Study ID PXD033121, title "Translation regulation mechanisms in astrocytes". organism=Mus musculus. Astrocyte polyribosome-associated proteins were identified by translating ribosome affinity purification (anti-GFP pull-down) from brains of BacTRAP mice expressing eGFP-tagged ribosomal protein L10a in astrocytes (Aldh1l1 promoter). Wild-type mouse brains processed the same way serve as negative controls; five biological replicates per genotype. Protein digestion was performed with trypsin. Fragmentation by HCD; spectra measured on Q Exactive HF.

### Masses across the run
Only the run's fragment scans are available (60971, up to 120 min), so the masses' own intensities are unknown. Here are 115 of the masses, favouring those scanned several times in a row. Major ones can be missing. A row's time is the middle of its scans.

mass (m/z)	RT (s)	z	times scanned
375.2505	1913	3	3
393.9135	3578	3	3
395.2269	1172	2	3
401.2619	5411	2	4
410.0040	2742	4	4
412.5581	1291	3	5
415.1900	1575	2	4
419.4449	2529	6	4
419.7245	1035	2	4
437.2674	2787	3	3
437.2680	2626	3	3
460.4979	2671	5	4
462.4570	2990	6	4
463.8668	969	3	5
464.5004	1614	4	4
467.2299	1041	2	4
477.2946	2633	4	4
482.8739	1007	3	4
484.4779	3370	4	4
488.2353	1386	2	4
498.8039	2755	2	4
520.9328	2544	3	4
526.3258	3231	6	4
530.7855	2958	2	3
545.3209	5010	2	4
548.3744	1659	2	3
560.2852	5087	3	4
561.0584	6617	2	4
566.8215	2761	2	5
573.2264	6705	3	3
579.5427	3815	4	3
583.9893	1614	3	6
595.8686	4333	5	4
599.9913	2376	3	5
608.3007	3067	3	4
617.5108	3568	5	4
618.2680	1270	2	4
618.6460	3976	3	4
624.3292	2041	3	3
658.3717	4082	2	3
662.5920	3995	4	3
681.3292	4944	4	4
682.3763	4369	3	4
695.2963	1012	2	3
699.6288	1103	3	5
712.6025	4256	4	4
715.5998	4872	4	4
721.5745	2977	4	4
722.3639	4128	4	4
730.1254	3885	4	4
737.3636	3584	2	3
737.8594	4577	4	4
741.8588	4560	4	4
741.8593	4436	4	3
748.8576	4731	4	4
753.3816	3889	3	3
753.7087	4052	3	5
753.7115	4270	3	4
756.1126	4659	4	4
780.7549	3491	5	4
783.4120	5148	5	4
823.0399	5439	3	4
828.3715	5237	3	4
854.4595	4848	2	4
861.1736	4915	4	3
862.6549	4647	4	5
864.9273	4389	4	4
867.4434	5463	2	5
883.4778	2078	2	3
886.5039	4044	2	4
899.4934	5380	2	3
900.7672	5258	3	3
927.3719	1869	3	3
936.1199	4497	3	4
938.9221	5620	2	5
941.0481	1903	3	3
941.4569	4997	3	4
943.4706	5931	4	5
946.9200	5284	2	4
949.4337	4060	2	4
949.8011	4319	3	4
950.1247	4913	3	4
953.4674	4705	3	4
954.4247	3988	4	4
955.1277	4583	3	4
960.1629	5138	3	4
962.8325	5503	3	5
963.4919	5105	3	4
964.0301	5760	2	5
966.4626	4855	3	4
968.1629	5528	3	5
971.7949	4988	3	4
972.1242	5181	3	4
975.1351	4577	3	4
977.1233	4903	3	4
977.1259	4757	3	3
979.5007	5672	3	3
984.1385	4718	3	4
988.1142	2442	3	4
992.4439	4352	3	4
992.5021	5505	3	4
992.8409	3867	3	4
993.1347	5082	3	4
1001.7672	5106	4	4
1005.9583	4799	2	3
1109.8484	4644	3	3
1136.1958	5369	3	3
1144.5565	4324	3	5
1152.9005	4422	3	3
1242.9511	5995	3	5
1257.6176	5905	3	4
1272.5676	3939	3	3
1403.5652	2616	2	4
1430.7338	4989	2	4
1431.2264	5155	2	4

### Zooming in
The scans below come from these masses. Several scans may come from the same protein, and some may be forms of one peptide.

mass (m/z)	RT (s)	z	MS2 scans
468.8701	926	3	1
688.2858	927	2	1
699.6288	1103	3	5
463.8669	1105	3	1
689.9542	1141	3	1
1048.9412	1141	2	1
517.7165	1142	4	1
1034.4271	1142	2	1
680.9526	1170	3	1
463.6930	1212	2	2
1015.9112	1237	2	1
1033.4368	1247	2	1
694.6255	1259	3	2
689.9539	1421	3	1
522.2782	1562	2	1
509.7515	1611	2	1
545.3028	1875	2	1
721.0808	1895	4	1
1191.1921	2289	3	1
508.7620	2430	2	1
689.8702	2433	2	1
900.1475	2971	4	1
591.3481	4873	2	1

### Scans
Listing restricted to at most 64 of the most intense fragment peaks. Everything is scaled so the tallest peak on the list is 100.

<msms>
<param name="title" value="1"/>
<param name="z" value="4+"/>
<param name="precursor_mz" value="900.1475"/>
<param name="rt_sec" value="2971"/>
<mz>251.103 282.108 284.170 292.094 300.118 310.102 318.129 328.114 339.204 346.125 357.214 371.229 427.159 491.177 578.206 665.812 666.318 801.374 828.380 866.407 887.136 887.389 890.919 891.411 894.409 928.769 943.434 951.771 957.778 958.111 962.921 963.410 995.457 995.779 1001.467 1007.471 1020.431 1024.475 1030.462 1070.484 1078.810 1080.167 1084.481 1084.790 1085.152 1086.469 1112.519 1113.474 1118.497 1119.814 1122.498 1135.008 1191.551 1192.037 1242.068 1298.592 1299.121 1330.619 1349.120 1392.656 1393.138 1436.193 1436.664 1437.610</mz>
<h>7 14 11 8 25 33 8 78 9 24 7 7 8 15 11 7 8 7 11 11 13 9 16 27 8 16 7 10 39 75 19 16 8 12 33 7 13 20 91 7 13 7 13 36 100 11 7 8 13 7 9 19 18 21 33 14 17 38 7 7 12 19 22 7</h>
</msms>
Peak assignments: 284.17 is y_2, 962.92 is y_15^2, 1020.43 is y_16^2, 1084.48 is y_17^2, 1135.01 is y_18^2, 1191.55 is y_19^2, 1242.07 is y_20^2, 828.38 is y_20^3, 1298.59 is y_21^2, 1349.12 is y_22^2, 1392.66 is y_23^2, 928.77 is y_23^3, 957.78 is y_24^3, 1001.47 is y_25^3, 1030.46 is y_26^3, 1118.50 is y_28^3, 346.13 is b_3, 951.77 is b_24^3, 328.11 is b_3-18, 491.18 is b_4-18, 578.21 is b_5-18, 318.13 is a_3, 251.10 is int. YS, 958.11 is y_24^3 iso1
What it could be:
1) [Acetyl]-DSTYSMSSTLTLTKDEYERHNSYTC[Carbamidomethyl]EATHK - more likely than not
From: Immunoglobulin kappa constant (Igkc, P01837), if the peptide is right

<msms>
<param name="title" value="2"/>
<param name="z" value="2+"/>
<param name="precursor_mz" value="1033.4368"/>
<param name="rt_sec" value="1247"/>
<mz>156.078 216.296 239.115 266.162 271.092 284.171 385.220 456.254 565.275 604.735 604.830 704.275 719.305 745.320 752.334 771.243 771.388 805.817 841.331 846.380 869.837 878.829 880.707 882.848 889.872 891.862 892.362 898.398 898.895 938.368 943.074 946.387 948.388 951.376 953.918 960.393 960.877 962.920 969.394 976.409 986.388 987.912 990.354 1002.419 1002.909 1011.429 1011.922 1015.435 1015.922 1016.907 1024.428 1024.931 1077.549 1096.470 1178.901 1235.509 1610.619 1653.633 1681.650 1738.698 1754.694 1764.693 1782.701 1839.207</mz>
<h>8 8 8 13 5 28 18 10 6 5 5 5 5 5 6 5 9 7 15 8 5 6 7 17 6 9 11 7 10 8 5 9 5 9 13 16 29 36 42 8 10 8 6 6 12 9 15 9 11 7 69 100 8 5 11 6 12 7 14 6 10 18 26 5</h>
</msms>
Peak assignments: 284.17 is y_2, 385.22 is y_3, 456.25 is y_4, 745.32 is y_6, 846.38 is y_7, 1096.47 is y_9, 752.33 is y_12^2, 898.40 is y_14^2, 962.92 is y_15^2, 271.09 is b_2, 719.31 is b_5, 1610.62 is b_12, 805.82 is b_12^2, 1681.65 is b_13, 841.33 is b_13^2, 1782.70 is b_14, 891.86 is b_14^2, 960.39 is b_15^2, 266.16 is y_2-18, 889.87 is y_14-17^2, 953.92 is y_15-18^2, 1764.69 is b_14-18, 882.85 is b_14-18^2, 951.38 is b_15-18^2, 1024.43 is parent-18^2, 1024.93 is parent-17^2, 239.12 is int. TH, 892.36 is b_14^2 iso1, 898.90 is y_14^2 iso1
What it could be:
1) [Delta:H(2)C(2)]-DEYERHNSYTC[Carbamidomethyl]EATHK - highly likely
From: Immunoglobulin kappa constant (Igkc, P01837)

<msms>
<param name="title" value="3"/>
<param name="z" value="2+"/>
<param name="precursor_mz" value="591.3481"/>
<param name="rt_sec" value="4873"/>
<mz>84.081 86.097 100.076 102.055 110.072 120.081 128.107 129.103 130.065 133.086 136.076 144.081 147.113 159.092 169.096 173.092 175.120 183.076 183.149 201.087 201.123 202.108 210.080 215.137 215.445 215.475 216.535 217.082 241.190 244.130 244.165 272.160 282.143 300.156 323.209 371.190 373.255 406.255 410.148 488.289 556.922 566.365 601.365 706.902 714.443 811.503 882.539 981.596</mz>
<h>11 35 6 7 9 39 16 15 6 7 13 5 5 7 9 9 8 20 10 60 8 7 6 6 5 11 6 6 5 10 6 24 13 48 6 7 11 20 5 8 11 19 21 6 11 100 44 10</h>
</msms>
Peak assignments: 175.12 is y_1, 488.29 is y_4, 601.37 is y_5, 714.44 is y_6, 811.50 is y_7, 406.26 is y_7^2, 371.19 is b_3, 86.10 is Imm-L/I, 102.06 is Imm-E
What it could be:
1) LQEPLLEALR - highly likely
From: Retinoic acid receptor gamma (Rarg, P18911)

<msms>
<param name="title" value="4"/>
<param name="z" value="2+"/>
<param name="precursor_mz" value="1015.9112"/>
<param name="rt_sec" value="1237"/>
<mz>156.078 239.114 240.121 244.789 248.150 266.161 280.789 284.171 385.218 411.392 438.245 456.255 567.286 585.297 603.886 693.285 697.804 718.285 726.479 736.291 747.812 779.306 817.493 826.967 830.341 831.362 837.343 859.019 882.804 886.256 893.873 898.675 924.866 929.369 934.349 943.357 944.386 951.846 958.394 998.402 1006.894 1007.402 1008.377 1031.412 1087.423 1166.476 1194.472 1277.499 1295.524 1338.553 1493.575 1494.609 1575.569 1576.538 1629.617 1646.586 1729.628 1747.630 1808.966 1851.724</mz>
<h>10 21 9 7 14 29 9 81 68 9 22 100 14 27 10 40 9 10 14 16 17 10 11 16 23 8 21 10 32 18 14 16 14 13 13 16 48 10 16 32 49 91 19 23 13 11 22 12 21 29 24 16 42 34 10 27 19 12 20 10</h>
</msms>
Compared with scan 2, this peptide measures about 35.05 Da lighter. Shared peaks include scan 2's y_2, y_3 and y_4. Shifted by that mass: that scan's b_12 to 1575.57, b_13 to 1646.59, b_14 to 1747.63.
Peak assignments: 284.17 is y_2, 385.22 is y_3, 456.26 is y_4, 585.30 is y_5, 736.29 is y_6, 837.34 is y_7, 1087.42 is y_9, 1338.55 is y_11, 747.81 is y_12^2, 893.87 is y_14^2, 958.39 is y_15^2, 693.29 is b_5, 830.34 is b_6, 944.39 is b_7, 1031.41 is b_8, 1194.47 is b_9, 1295.52 is b_10, 1575.57 is b_12, 1646.59 is b_13, 1747.63 is b_14, 266.16 is y_2-18, 438.25 is y_4-18, 567.29 is y_5-18, 718.29 is y_6-18, 1277.50 is b_10-18, 1729.63 is b_14-18, 934.35 is b_15-17^2, 1166.48 is a_9, 1006.89 is parent-18^2, 1007.40 is parent-17^2, 239.11 is int. TH
What it could be:
1) DEYERHNSYTC[Trioxidation]EATHK - highly likely
From: Immunoglobulin kappa constant (Igkc, P01837)

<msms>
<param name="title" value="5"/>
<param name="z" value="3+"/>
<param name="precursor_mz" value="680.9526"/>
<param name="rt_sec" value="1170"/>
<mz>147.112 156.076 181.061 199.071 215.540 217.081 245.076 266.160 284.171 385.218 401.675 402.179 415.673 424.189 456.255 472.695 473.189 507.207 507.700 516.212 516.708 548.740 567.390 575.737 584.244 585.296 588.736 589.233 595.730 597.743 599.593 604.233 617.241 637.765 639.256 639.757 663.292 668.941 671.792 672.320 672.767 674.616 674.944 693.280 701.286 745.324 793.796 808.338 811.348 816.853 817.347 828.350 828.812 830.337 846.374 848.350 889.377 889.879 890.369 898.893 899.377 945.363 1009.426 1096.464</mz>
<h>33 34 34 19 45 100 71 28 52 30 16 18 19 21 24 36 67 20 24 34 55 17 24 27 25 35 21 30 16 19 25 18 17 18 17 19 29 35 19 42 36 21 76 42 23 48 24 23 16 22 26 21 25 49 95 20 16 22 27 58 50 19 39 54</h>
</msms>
Compared with scan 4, the neutral mass is about 10.03 Da heavier. Recurring here: scan 4's b_5, b_6, y_2, y_3, y_4 and y_5. Shifted by that mass, divided by the ion's charge: scan 4's y_14^2 to 898.89.
Peak assignments: 147.11 is y_1, 284.17 is y_2, 385.22 is y_3, 456.26 is y_4, 585.30 is y_5, 745.32 is y_6, 846.37 is y_7, 1009.43 is y_8, 1096.46 is y_9, 548.74 is y_9^2, 817.35 is y_13^2, 898.89 is y_14^2, 599.59 is y_14^3, 245.08 is b_2, 693.28 is b_5, 830.34 is b_6, 415.67 is b_6^2, 945.36 is b_7, 473.19 is b_7^2, 516.71 is b_8^2, 828.81 is b_13^2, 266.16 is y_2-18, 597.74 is y_10-17^2, 808.34 is y_13-18^2, 889.88 is y_14-18^2, 890.37 is y_14-17^2, 507.70 is b_8-18^2, 589.23 is b_9-18^2, 639.76 is b_10-18^2, 217.08 is a_2, 674.94 is parent-18^3
What it could be:
1) DEYERHN[Deamidated]SYTC[Carbamidomethyl]EATHK - highly likely
2) DEYERHNSYTC[Carbamidomethyl]EATHK at M+1 - less likely
Deamidation and a 13C precursor both add about 1 Da.
From: Immunoglobulin kappa constant (Igkc, P01837)

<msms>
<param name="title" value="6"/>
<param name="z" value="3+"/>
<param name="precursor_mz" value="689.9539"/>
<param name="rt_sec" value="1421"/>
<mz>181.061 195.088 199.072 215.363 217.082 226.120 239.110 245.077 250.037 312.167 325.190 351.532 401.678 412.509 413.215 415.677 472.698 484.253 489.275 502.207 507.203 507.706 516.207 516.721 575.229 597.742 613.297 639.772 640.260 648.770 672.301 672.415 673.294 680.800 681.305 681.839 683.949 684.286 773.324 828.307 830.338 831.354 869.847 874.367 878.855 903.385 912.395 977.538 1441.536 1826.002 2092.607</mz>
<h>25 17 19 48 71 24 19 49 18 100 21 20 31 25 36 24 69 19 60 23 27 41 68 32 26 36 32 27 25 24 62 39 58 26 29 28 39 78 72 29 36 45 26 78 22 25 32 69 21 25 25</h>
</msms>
Peak assignments: nothing assigned
What it could be: unknown

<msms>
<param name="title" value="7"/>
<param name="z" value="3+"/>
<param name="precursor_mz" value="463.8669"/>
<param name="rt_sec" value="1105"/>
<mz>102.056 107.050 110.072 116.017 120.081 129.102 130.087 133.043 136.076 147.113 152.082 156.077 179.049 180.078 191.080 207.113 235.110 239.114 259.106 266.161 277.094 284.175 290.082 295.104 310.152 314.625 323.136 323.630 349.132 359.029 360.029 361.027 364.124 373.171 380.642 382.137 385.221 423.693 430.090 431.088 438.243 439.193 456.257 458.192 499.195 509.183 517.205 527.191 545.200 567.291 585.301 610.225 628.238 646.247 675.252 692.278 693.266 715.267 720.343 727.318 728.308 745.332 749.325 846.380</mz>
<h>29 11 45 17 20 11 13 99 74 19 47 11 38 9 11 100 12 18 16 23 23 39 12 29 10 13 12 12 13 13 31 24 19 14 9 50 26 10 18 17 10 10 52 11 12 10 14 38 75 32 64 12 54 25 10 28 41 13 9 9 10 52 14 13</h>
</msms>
Against scan 4, this peptide measures about 641.23 Da lighter. The peaks in common include scan 4's y_2, y_3, y_4 and y_5.
Peak assignments: 147.11 is y_1, 284.18 is y_2, 385.22 is y_3, 456.26 is y_4, 585.30 is y_5, 745.33 is y_6, 373.17 is y_6^2, 846.38 is y_7, 423.69 is y_7^2, 180.08 is b_1, 191.08 is b_3^2, 323.14 is b_5^2, 129.10 is y_1-18, 130.09 is y_1-17, 266.16 is y_2-18, 438.24 is y_4-18, 567.29 is y_5-18, 727.32 is y_6-18, 728.31 is y_6-17, 277.09 is b_2-17, 364.12 is b_3-17, 527.19 is b_4-17, 628.24 is b_5-17, 314.63 is b_5-17^2, 545.20 is b_9-17^2, 152.08 is a_1, 458.19 is parent-17^3, 239.11 is int. TH, 290.08 is int. C[Carbamidomethyl]E, 310.15 is int. ATH, 439.19 is int. EATH, 102.06 is Imm-E, 110.07 is Imm-H, 133.04 is Imm-C(cam), 136.08 is Imm-Y
What it could be:
1) [Acetyl]-HNSYTC[Carbamidomethyl]EATHK - highly likely
From: Immunoglobulin kappa constant (Igkc, P01837)

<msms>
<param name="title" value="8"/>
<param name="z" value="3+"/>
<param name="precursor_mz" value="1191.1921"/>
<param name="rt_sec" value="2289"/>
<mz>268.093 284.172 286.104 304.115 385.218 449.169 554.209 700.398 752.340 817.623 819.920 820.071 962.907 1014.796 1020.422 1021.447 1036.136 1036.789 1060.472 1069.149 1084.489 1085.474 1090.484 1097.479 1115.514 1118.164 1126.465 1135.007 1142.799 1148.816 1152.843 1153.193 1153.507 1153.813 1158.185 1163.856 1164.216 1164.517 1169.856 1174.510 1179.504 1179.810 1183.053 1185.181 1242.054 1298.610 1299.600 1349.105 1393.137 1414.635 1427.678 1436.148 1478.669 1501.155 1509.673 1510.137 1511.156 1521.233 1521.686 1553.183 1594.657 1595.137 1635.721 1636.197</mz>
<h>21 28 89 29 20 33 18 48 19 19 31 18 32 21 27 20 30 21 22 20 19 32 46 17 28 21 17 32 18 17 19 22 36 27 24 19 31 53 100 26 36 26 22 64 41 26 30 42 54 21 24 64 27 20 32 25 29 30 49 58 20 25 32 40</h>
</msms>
Relative to scan 2, the neutral mass is about 1505.70 Da heavier. The peaks in common include scan 2's y_2, y_3, y_12^2 and y_15^2.
Peak assignments: 284.17 is y_2, 385.22 is y_3, 752.34 is y_12^2, 962.91 is y_15^2, 1020.42 is y_16^2, 1084.49 is y_17^2, 1135.01 is y_18^2, 1242.05 is y_20^2, 1298.61 is y_21^2, 1436.15 is y_24^2, 1509.67 is y_25^2, 1553.18 is y_26^2, 1152.84 is y_29^3, 304.12 is b_3, 554.21 is b_5, 1126.47 is y_18-17^2, 1183.05 is y_19-17^2, 1427.68 is y_24-17^2, 1501.16 is y_25-17^2, 286.10 is b_3-18, 449.17 is b_4-18, 1635.72 is b_28-18^2, 1636.20 is b_28-17^2, 1169.86 is parent-64^3, 1185.18 is parent-18^3
What it could be:
1) DSTYSM[Oxidation]SSTLTLTKDEYERHNSYTC[Carbamidomethyl]EATHK - highly likely
From: Immunoglobulin kappa constant (Igkc, P01837)

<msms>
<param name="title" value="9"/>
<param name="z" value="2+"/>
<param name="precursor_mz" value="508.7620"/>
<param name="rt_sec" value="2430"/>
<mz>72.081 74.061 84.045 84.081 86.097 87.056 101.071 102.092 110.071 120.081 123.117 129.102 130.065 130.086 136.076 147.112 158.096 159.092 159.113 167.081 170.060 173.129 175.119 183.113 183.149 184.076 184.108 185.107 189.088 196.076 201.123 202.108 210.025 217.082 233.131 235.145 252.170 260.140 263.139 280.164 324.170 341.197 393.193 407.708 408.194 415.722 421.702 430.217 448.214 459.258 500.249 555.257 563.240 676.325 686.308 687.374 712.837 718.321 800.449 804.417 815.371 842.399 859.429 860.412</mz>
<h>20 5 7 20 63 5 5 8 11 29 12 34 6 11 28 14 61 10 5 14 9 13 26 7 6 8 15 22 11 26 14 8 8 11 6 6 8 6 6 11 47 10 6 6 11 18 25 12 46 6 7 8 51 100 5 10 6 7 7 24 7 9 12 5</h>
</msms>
Peak assignments: 175.12 is y_1, 448.21 is y_4, 563.24 is y_5, 676.33 is y_6, 804.42 is y_7, 341.20 is b_2, 842.40 is b_7, 421.70 is b_7^2, 324.17 is b_2-17, 185.11 is a_1, 500.25 is parent-17^2, 189.09 is int. SE-28, 217.08 is int. SE, 84.05 is Imm-E-18, 84.08 is Imm-K-17, 86.10 is Imm-L/I, 159.09 is Imm-W
What it could be:
1) [Delta:H(2)C(2)]-WKIDGSER - more likely than not
From: Immunoglobulin kappa constant (Igkc, P01837), if the peptide is right

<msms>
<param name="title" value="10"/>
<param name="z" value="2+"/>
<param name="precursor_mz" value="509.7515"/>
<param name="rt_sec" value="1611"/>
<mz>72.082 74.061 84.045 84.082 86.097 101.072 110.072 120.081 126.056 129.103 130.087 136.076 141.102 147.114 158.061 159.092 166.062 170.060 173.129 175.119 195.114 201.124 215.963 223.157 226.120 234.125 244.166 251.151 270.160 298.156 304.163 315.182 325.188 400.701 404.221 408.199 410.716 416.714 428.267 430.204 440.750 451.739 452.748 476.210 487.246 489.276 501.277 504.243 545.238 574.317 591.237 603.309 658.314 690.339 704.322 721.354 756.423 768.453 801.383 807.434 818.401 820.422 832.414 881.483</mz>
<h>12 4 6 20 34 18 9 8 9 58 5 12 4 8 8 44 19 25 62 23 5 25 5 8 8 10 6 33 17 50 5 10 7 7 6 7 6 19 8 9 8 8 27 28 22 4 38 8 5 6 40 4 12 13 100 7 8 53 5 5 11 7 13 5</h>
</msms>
Peak assignments: 175.12 is y_1, 304.16 is y_2, 476.21 is y_4, 591.24 is y_5, 704.32 is y_6, 832.41 is y_7, 416.71 is y_7^2, 315.18 is b_2, 428.27 is b_3, 408.20 is y_7-17^2, 298.16 is b_2-17, 84.05 is Imm-E-18, 84.08 is Imm-K-17, 86.10 is Imm-L/I, 159.09 is Imm-W
What it could be:
1) WKIDGS[Formyl]ER - highly likely
From: Immunoglobulin kappa constant (Igkc, P01837)

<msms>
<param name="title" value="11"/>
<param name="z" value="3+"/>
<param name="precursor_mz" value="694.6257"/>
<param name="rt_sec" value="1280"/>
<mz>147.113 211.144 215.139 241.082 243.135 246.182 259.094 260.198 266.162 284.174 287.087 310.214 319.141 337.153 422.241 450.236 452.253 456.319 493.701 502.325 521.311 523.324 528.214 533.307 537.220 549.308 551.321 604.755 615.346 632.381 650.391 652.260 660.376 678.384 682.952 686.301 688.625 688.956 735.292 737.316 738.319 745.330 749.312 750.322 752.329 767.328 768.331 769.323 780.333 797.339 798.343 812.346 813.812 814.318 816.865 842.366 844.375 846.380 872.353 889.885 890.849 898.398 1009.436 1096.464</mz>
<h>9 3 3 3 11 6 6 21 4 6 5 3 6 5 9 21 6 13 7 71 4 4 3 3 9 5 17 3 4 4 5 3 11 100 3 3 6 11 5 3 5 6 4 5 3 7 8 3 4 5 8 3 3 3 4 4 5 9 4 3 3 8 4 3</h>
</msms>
Relative to scan 7, this peptide measures about 692.28 Da heavier. Shared peaks include that scan's y_1, y_2, y_6 and y_7. Moved by the same mass, divided by the ion's charge: scan 7's b_1 to 872.35 (b_6 here), b_3^2 to 537.22 (b_8^2 here).
Peak assignments: 147.11 is y_1, 284.17 is y_2, 745.33 is y_6, 846.38 is y_7, 1009.44 is y_8, 1096.46 is y_9, 752.33 is y_12^2, 816.87 is y_13^2, 898.40 is y_14^2, 287.09 is b_2, 735.29 is b_5, 872.35 is b_6, 493.70 is b_7^2, 537.22 is b_8^2, 813.81 is b_12^2, 266.16 is y_2-18, 889.89 is y_14-17^2, 528.21 is b_8-18^2, 890.85 is b_14-18^2, 259.09 is a_2, 688.63 is parent-18^3, 688.96 is parent-17^3, 814.32 is b_12^2 iso1
What it could be:
1) [Acetyl]-DEYERHNSYTC[Carbamidomethyl]EATHK - highly likely
From: Immunoglobulin kappa constant (Igkc, P01837)

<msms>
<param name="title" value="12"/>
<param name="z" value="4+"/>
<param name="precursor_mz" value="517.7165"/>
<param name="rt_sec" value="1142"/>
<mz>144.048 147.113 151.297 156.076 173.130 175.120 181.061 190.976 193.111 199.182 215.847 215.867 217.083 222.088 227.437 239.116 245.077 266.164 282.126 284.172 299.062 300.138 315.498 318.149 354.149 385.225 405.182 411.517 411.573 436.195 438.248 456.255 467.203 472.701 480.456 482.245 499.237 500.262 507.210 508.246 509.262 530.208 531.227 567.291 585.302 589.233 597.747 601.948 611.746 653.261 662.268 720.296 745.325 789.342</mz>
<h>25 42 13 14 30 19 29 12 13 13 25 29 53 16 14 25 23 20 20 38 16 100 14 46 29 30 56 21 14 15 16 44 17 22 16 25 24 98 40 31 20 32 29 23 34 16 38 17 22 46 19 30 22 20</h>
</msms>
Compared with scan 2, this peptide measures about 1.98 Da heavier. The peaks in common include that scan's y_2, y_3, y_4 and y_6.
Peak assignments: 147.11 is y_1, 284.17 is y_2, 385.23 is y_3, 193.11 is y_3^2, 456.26 is y_4, 585.30 is y_5, 745.33 is y_6, 245.08 is b_2, 472.70 is b_7^2, 530.21 is b_8^2, 611.75 is b_9^2, 662.27 is b_10^2, 266.16 is y_2-18, 438.25 is y_4-18, 567.29 is y_5-18, 653.26 is b_10-18^2, 217.08 is a_2
What it could be:
1) DEYERHNS[Formyl]YTC[Carbamidomethyl]EATHK - about even
2) [Formyl]-DEYERHNSYTC[Carbamidomethyl]EATHK - less likely
3) DEYERHNSYT[Formyl]C[Carbamidomethyl]EATHK - less likely
Same sequence; the site is what is uncertain.
From: Immunoglobulin kappa constant (Igkc, P01837)

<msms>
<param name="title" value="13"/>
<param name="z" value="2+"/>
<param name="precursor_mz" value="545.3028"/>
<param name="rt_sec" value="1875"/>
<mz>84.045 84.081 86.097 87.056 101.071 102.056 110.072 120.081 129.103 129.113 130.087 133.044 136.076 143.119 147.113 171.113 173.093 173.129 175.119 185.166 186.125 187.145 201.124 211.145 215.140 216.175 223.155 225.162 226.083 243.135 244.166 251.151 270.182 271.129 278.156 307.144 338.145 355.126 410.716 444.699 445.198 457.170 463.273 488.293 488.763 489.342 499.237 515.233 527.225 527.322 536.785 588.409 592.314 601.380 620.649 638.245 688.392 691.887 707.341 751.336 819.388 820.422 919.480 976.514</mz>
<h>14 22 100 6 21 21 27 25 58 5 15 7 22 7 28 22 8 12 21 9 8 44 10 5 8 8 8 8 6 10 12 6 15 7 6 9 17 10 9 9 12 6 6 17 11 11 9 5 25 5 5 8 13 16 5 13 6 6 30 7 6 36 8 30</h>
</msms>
Peak assignments: 147.11 is y_1, 278.16 is y_2, 463.27 is y_4, 592.31 is y_5, 707.34 is y_6, 820.42 is y_7, 410.72 is y_7^2, 976.51 is y_9, 488.76 is y_9^2, 171.11 is b_2, 270.18 is b_3, 129.10 is y_1-18, 130.09 is y_1-17, 143.12 is a_2, 536.79 is parent-17^2, 84.05 is Imm-E-18, 84.08 is Imm-K-17, 86.10 is Imm-L/I, 102.06 is Imm-E
What it could be:
1) IGVLDEGKMK - almost certain
From: Small ribosomal subunit protein uS4 (Rps9, Q6ZWN5)

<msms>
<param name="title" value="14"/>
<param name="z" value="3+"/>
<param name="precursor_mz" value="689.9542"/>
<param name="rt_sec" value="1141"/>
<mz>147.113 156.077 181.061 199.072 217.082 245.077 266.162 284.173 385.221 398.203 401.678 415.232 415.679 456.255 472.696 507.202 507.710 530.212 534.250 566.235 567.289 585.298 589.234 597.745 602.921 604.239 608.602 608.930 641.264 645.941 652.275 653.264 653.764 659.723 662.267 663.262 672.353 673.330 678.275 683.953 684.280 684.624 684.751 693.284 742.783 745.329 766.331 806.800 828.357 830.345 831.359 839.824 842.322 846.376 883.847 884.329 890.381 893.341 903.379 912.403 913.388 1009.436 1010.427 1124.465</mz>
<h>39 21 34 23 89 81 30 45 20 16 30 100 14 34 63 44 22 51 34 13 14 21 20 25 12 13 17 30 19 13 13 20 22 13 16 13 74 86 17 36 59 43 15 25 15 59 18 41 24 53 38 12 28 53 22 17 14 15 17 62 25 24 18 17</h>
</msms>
Compared with scan 2, the neutral mass is about 1.98 Da heavier. Shared peaks include that scan's y_2, y_3, y_4, y_6 and y_7. Shifted by that mass, divided by the ion's charge: scan 2's b_12^2 to 806.80, b_13^2 to 842.32.
Peak assignments: 147.11 is y_1, 284.17 is y_2, 385.22 is y_3, 456.26 is y_4, 585.30 is y_5, 745.33 is y_6, 846.38 is y_7, 1009.44 is y_8, 1124.47 is y_9, 766.33 is y_12^2, 912.40 is y_14^2, 608.60 is y_14^3, 245.08 is b_2, 693.28 is b_5, 830.35 is b_6, 415.68 is b_6^2, 472.70 is b_7^2, 530.21 is b_8^2, 662.27 is b_10^2, 806.80 is b_12^2, 842.32 is b_13^2, 266.16 is y_2-18, 567.29 is y_5-18, 828.36 is y_7-18, 903.38 is y_14-18^2, 653.26 is b_10-18^2, 653.76 is b_10-17^2, 883.85 is b_14-18^2, 884.33 is b_14-17^2, 217.08 is a_2, 683.95 is parent-18^3, 684.28 is parent-17^3
What it could be:
1) DEYERHNS[Formyl]YTC[Carbamidomethyl]EATHK - highly likely
From: Immunoglobulin kappa constant (Igkc, P01837)

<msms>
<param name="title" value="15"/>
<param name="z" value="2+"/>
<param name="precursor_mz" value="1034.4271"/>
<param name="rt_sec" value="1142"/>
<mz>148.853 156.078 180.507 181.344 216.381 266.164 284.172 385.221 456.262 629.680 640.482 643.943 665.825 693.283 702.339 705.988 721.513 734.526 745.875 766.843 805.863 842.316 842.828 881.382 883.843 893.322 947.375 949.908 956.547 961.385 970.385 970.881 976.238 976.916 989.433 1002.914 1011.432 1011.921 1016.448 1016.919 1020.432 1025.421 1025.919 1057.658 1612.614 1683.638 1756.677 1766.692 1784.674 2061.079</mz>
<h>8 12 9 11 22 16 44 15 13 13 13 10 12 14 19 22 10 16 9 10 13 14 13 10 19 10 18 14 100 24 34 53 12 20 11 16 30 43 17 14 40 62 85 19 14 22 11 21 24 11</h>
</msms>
Peak assignments: 284.17 is y_2, 385.22 is y_3, 456.26 is y_4, 976.92 is y_15^2, 693.28 is b_5, 1612.61 is b_12, 1683.64 is b_13, 842.32 is b_13^2, 1784.67 is b_14, 961.39 is b_15^2, 266.16 is y_2-18, 1766.69 is b_14-18, 883.84 is b_14-18^2, 1025.42 is parent-18^2, 1025.92 is parent-17^2
What it could be:
1) DEYERHNS[Formyl]YTC[Carbamidomethyl]EATHK - less likely
2) DEYERHNSYT[Formyl]C[Carbamidomethyl]EATHK - less likely
Same sequence; the site is what is uncertain.
From: Immunoglobulin kappa constant (Igkc, P01837), if the peptide is right

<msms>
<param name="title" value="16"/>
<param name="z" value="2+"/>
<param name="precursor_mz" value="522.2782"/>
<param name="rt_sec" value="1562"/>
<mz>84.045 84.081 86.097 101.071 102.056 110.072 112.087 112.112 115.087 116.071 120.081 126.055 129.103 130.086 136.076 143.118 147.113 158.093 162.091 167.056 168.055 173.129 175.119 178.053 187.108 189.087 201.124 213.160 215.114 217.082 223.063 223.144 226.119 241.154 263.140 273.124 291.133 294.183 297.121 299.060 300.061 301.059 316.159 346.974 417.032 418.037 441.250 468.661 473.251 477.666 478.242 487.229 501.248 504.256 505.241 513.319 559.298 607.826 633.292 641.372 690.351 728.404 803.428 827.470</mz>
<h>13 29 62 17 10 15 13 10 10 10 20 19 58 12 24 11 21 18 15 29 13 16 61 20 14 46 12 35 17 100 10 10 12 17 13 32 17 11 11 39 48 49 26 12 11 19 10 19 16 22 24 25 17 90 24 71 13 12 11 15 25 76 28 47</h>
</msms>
Peak assignments: 175.12 is y_1, 513.32 is y_4, 641.37 is y_5, 728.40 is y_6, 827.47 is y_7, 217.08 is b_2, 158.09 is y_1-17, 189.09 is a_2, 84.05 is Imm-E-18, 86.10 is Imm-L/I, 101.07 is Imm-Q, 102.06 is Imm-E, 112.09 is Imm-R-17
What it could be:
1) SEVSQPQLR - almost certain
From: NAC-alpha domain-containing protein 1 (Nacad, Q5SWP3)

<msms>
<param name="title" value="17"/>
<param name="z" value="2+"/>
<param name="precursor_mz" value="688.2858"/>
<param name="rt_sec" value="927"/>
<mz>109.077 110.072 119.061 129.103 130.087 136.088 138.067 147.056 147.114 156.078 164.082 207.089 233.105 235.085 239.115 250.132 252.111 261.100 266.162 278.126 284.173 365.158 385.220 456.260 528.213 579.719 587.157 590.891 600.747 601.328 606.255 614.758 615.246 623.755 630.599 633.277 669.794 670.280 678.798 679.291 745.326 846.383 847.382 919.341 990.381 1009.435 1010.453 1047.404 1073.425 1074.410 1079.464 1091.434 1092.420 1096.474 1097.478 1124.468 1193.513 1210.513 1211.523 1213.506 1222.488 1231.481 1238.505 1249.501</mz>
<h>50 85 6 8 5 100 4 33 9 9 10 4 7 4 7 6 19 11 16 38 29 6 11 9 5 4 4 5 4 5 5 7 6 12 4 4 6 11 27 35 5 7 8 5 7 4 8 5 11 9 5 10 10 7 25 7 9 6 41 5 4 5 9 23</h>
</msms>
Against scan 14, the neutral mass is about 692.28 Da lighter. The peaks in common include scan 14's y_1, y_2, y_3, y_4, y_6, y_7, y_8 and y_9.
Peak assignments: 147.11 is y_1, 284.17 is y_2, 385.22 is y_3, 456.26 is y_4, 745.33 is y_6, 846.38 is y_7, 1009.44 is y_8, 1124.47 is y_9, 1238.51 is y_10, 252.11 is b_2, 1092.42 is b_9, 615.25 is b_10^2, 129.10 is y_1-18, 130.09 is y_1-17, 266.16 is y_2-18, 235.09 is b_2-17, 1074.41 is b_9-18, 679.29 is parent-18^2, 110.07 is Imm-H
What it could be:
1) HNS[Formyl]YTC[Carbamidomethyl]EATHK - highly likely
From: Immunoglobulin kappa constant (Igkc, P01837)

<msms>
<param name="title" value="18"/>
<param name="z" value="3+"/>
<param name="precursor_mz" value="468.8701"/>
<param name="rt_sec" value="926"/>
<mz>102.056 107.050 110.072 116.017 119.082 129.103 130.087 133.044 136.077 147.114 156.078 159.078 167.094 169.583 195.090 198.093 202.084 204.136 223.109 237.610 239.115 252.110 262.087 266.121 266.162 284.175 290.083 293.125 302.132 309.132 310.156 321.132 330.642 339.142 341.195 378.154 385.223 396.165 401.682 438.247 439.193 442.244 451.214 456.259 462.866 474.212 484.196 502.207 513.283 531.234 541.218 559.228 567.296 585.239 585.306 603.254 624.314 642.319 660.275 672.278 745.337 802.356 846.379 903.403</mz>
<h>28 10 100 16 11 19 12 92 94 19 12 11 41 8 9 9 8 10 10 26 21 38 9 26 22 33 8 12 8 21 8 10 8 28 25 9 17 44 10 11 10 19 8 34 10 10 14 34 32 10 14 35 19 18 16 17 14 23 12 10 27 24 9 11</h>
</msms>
Relative to scan 7, this peptide measures about 15.01 Da heavier. The peaks in common include that scan's y_1, y_2, y_3 and y_4.
Peak assignments: 147.11 is y_1, 284.18 is y_2, 385.22 is y_3, 456.26 is y_4, 642.32 is y_5, 802.36 is y_6, 401.68 is y_6^2, 903.40 is y_7, 252.11 is b_2, 339.14 is b_3, 502.21 is b_4, 603.25 is b_5, 302.13 is b_5^2, 129.10 is y_1-18, 130.09 is y_1-17, 266.16 is y_2-18, 438.25 is y_4-18, 624.31 is y_5-18, 321.13 is b_3-18, 484.20 is b_4-18, 585.24 is b_5-18, 293.13 is b_5-18^2, 474.21 is a_4, 462.87 is parent-18^3, 202.08 is int. NS, 239.12 is int. TH, 262.09 is int. TC[Carbamidomethyl], 110.07 is Imm-H, 133.04 is Imm-C(cam), 136.08 is Imm-Y
What it could be:
1) HNSYTC[Carbamidomethyl]E[Carbamidomethyl]ATHK - about even
2) [Carbamidomethyl]-HNSYTC[Carbamidomethyl]EATHK - less likely
Same sequence; the site is what is uncertain.
From: Immunoglobulin kappa constant (Igkc, P01837), if the peptide is right

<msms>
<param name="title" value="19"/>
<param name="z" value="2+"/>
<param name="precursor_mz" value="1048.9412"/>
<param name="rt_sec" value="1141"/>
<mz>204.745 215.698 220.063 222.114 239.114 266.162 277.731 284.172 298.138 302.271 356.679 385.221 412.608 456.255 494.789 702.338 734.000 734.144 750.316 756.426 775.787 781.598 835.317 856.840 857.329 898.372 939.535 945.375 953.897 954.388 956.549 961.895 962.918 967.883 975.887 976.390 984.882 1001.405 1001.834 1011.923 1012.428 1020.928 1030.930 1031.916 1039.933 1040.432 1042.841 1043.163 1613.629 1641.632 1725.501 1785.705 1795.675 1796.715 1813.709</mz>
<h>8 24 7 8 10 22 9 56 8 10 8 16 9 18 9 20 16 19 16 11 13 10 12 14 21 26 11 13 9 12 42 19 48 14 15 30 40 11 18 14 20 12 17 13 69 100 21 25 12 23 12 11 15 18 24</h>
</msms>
Peak assignments: 284.17 is y_2, 385.22 is y_3, 456.26 is y_4, 962.92 is y_15^2, 750.32 is b_5, 1001.41 is b_7, 1641.63 is b_12, 856.84 is b_13^2, 1813.71 is b_14, 975.89 is b_15^2, 266.16 is y_2-18, 953.90 is y_15-18^2, 954.39 is y_15-17^2, 1795.68 is b_14-18, 1796.72 is b_14-17, 1613.63 is a_12, 1785.71 is a_14, 1039.93 is parent-18^2, 1040.43 is parent-17^2, 239.11 is int. TH, 976.39 is b_15^2 iso1
What it could be:
1) [Carbamidomethyl]-DEYERHNSYTC[Carbamidomethyl]EATHK - less likely
2) D[Carbamidomethyl]EYERHNSYTC[Carbamidomethyl]EATHK - less likely
Same sequence; the site is what is uncertain.
From: Immunoglobulin kappa constant (Igkc, P01837), if the peptide is right

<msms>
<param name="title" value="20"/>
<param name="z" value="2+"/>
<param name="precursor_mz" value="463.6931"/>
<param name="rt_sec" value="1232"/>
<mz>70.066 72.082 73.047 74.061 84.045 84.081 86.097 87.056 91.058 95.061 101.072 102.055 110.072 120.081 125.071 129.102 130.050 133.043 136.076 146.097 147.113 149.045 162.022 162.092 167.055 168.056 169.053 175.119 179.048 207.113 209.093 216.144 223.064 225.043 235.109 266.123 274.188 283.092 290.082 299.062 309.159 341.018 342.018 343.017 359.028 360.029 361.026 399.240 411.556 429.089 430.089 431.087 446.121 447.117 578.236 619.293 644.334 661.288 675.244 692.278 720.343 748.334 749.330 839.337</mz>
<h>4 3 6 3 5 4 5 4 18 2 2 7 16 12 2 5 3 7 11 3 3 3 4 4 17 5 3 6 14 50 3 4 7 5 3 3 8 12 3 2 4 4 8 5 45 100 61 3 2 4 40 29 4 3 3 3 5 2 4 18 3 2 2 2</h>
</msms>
Peak assignments: 179.05 is y_1, 578.24 is y_4, 692.28 is y_5, 839.34 is y_6, 235.11 is b_2, 619.29 is b_5, 748.33 is b_6, 290.08 is y_2-18, 675.24 is y_5-17, 207.11 is a_2, 720.34 is a_6, 84.05 is Imm-E-18, 87.06 is Imm-N, 102.06 is Imm-E, 120.08 is Imm-F, 133.04 is Imm-C(cam)
What it could be:
1) SFNRNEC[Carbamidomethyl] - almost certain
From: Immunoglobulin kappa constant (Igkc, P01837)

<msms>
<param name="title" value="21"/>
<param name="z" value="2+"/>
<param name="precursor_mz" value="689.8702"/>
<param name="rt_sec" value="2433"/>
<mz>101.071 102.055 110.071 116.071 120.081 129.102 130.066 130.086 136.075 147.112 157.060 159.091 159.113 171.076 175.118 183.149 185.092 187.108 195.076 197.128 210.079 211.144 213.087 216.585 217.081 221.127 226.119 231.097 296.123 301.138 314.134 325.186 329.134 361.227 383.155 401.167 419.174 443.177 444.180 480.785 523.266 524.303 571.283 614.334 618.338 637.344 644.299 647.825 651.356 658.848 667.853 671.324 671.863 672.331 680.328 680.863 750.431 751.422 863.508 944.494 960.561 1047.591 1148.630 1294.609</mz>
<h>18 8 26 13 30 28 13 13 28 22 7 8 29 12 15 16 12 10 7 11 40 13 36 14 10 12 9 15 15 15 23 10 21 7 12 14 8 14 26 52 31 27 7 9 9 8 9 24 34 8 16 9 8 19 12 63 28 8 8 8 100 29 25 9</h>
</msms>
Peak assignments: 175.12 is y_1, 523.27 is y_4, 651.36 is y_5, 750.43 is y_6, 863.51 is y_7, 960.56 is y_8, 480.79 is y_8^2, 1047.59 is y_9, 524.30 is y_9^2, 1148.63 is y_10, 618.34 is y_11^2, 231.10 is b_2, 419.17 is b_4, 213.09 is b_2-18, 314.13 is b_3-18, 401.17 is b_4-18, 116.07 is a_1, 680.86 is parent-18^2, 183.15 is int. PI-28, 185.09 is int. SP, 211.14 is int. PI, 120.08 is Imm-F
What it could be:
1) [Acetyl]-TSTSPIVKSFNR - highly likely
From: Immunoglobulin kappa constant (Igkc, P01837)

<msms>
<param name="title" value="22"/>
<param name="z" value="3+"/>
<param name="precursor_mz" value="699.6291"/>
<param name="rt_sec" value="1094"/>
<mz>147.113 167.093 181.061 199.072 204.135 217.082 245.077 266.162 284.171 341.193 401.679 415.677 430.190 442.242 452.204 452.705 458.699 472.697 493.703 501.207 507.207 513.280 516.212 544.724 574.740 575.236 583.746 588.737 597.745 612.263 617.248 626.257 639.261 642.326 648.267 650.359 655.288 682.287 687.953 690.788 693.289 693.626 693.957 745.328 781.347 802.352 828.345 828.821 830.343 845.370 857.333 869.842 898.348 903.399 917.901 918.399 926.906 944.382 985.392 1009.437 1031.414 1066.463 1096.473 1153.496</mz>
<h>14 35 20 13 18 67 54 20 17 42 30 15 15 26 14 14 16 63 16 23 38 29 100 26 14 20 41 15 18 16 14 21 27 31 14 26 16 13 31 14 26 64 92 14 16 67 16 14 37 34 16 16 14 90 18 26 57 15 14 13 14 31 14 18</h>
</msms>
Peak assignments: nothing assigned
What it could be: not identified

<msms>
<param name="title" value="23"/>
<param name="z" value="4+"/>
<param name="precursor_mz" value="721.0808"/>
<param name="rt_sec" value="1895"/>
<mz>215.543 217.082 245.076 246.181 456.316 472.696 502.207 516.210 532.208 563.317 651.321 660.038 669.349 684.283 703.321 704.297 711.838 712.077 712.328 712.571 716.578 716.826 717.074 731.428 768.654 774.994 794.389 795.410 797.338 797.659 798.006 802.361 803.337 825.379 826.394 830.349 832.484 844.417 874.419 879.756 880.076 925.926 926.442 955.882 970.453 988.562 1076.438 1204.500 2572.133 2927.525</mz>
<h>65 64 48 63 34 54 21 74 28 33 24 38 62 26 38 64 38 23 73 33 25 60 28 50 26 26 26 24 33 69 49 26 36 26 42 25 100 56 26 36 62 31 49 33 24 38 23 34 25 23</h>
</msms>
Peak assignments: 246.18 is y_2, 456.32 is y_4, 731.43 is y_7, 832.48 is y_8, 988.56 is y_9, 563.32 is y_10^2, 844.42 is y_15^2, 879.76 is y_22^3, 245.08 is b_2, 830.35 is b_6, 472.70 is b_7^2, 516.21 is b_8^2, 1204.50 is b_20-18^2, 217.08 is a_2, 716.58 is parent-18^4, 716.83 is parent-17^4, 717.07 is parent-17^4 iso1
What it could be:
1) DEYERHNSYTC[Carbamidomethyl]EATHK[Formyl]TSTSPIVK - about even
From: Immunoglobulin kappa constant (Igkc, P01837), if the peptide is right

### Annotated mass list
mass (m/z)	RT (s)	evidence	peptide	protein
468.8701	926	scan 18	HNSYTC[Carbamidomethyl]E[Carbamidomethyl]ATHK (uncertain)	Igkc, if the peptide is right
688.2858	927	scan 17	HNS[Formyl]YTC[Carbamidomethyl]EATHK	Igkc
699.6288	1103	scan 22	no label	-
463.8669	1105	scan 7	[Acetyl]-HNSYTC[Carbamidomethyl]EATHK	Igkc
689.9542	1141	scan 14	DEYERHNS[Formyl]YTC[Carbamidomethyl]EATHK	Igkc
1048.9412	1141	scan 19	[Carbamidomethyl]-DEYERHNSYTC[Carbamidomethyl]EATHK (only a guess)	Igkc, if the peptide is right
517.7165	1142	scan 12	DEYERHNS[Formyl]YTC[Carbamidomethyl]EATHK (site uncertain)	Igkc
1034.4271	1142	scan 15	DEYERHNS[Formyl]YTC[Carbamidomethyl]EATHK (only a guess)	Igkc, if the peptide is right
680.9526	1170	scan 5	DEYERHN[Deamidated]SYTC[Carbamidomethyl]EATHK	Igkc
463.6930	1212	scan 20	SFNRNEC[Carbamidomethyl]	Igkc
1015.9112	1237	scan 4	DEYERHNSYTC[Trioxidation]EATHK	Igkc
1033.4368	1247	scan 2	[Delta:H(2)C(2)]-DEYERHNSYTC[Carbamidomethyl]EATHK	Igkc
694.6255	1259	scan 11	[Acetyl]-DEYERHNSYTC[Carbamidomethyl]EATHK	Igkc
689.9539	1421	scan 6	no label	-
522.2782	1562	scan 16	SEVSQPQLR	Nacad
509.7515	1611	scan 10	WKIDGS[Formyl]ER	Igkc
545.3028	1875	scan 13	IGVLDEGKMK	Rps9
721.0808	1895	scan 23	DEYERHNSYTC[Carbamidomethyl]EATHK[Formyl]TSTSPIVK (only a guess)	Igkc, if the peptide is right
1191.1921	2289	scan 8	DSTYSM[Oxidation]SSTLTLTKDEYERHNSYTC[Carbamidomethyl]EATHK	Igkc
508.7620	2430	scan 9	[Delta:H(2)C(2)]-WKIDGSER (uncertain)	Igkc, if the peptide is right
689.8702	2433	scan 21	[Acetyl]-TSTSPIVKSFNR	Igkc
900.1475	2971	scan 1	[Acetyl]-DSTYSMSSTLTLTKDEYERHNSYTC[Carbamidomethyl]EATHK (uncertain)	Igkc, if the peptide is right
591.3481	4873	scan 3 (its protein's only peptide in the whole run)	LQEPLLEALR	Rarg (rests on one peptide)

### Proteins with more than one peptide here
- Scans 2, 4, 5, 7, 8, 10, 11, 12, 14, 17, 20 and 21: 6 peptides of Immunoglobulin kappa constant (Igkc, P01837). These scans cover residues 41-48 and 63-107 of its 107 residues. Scans 1, 9, 15, 18, 19 and 23 may belong here too.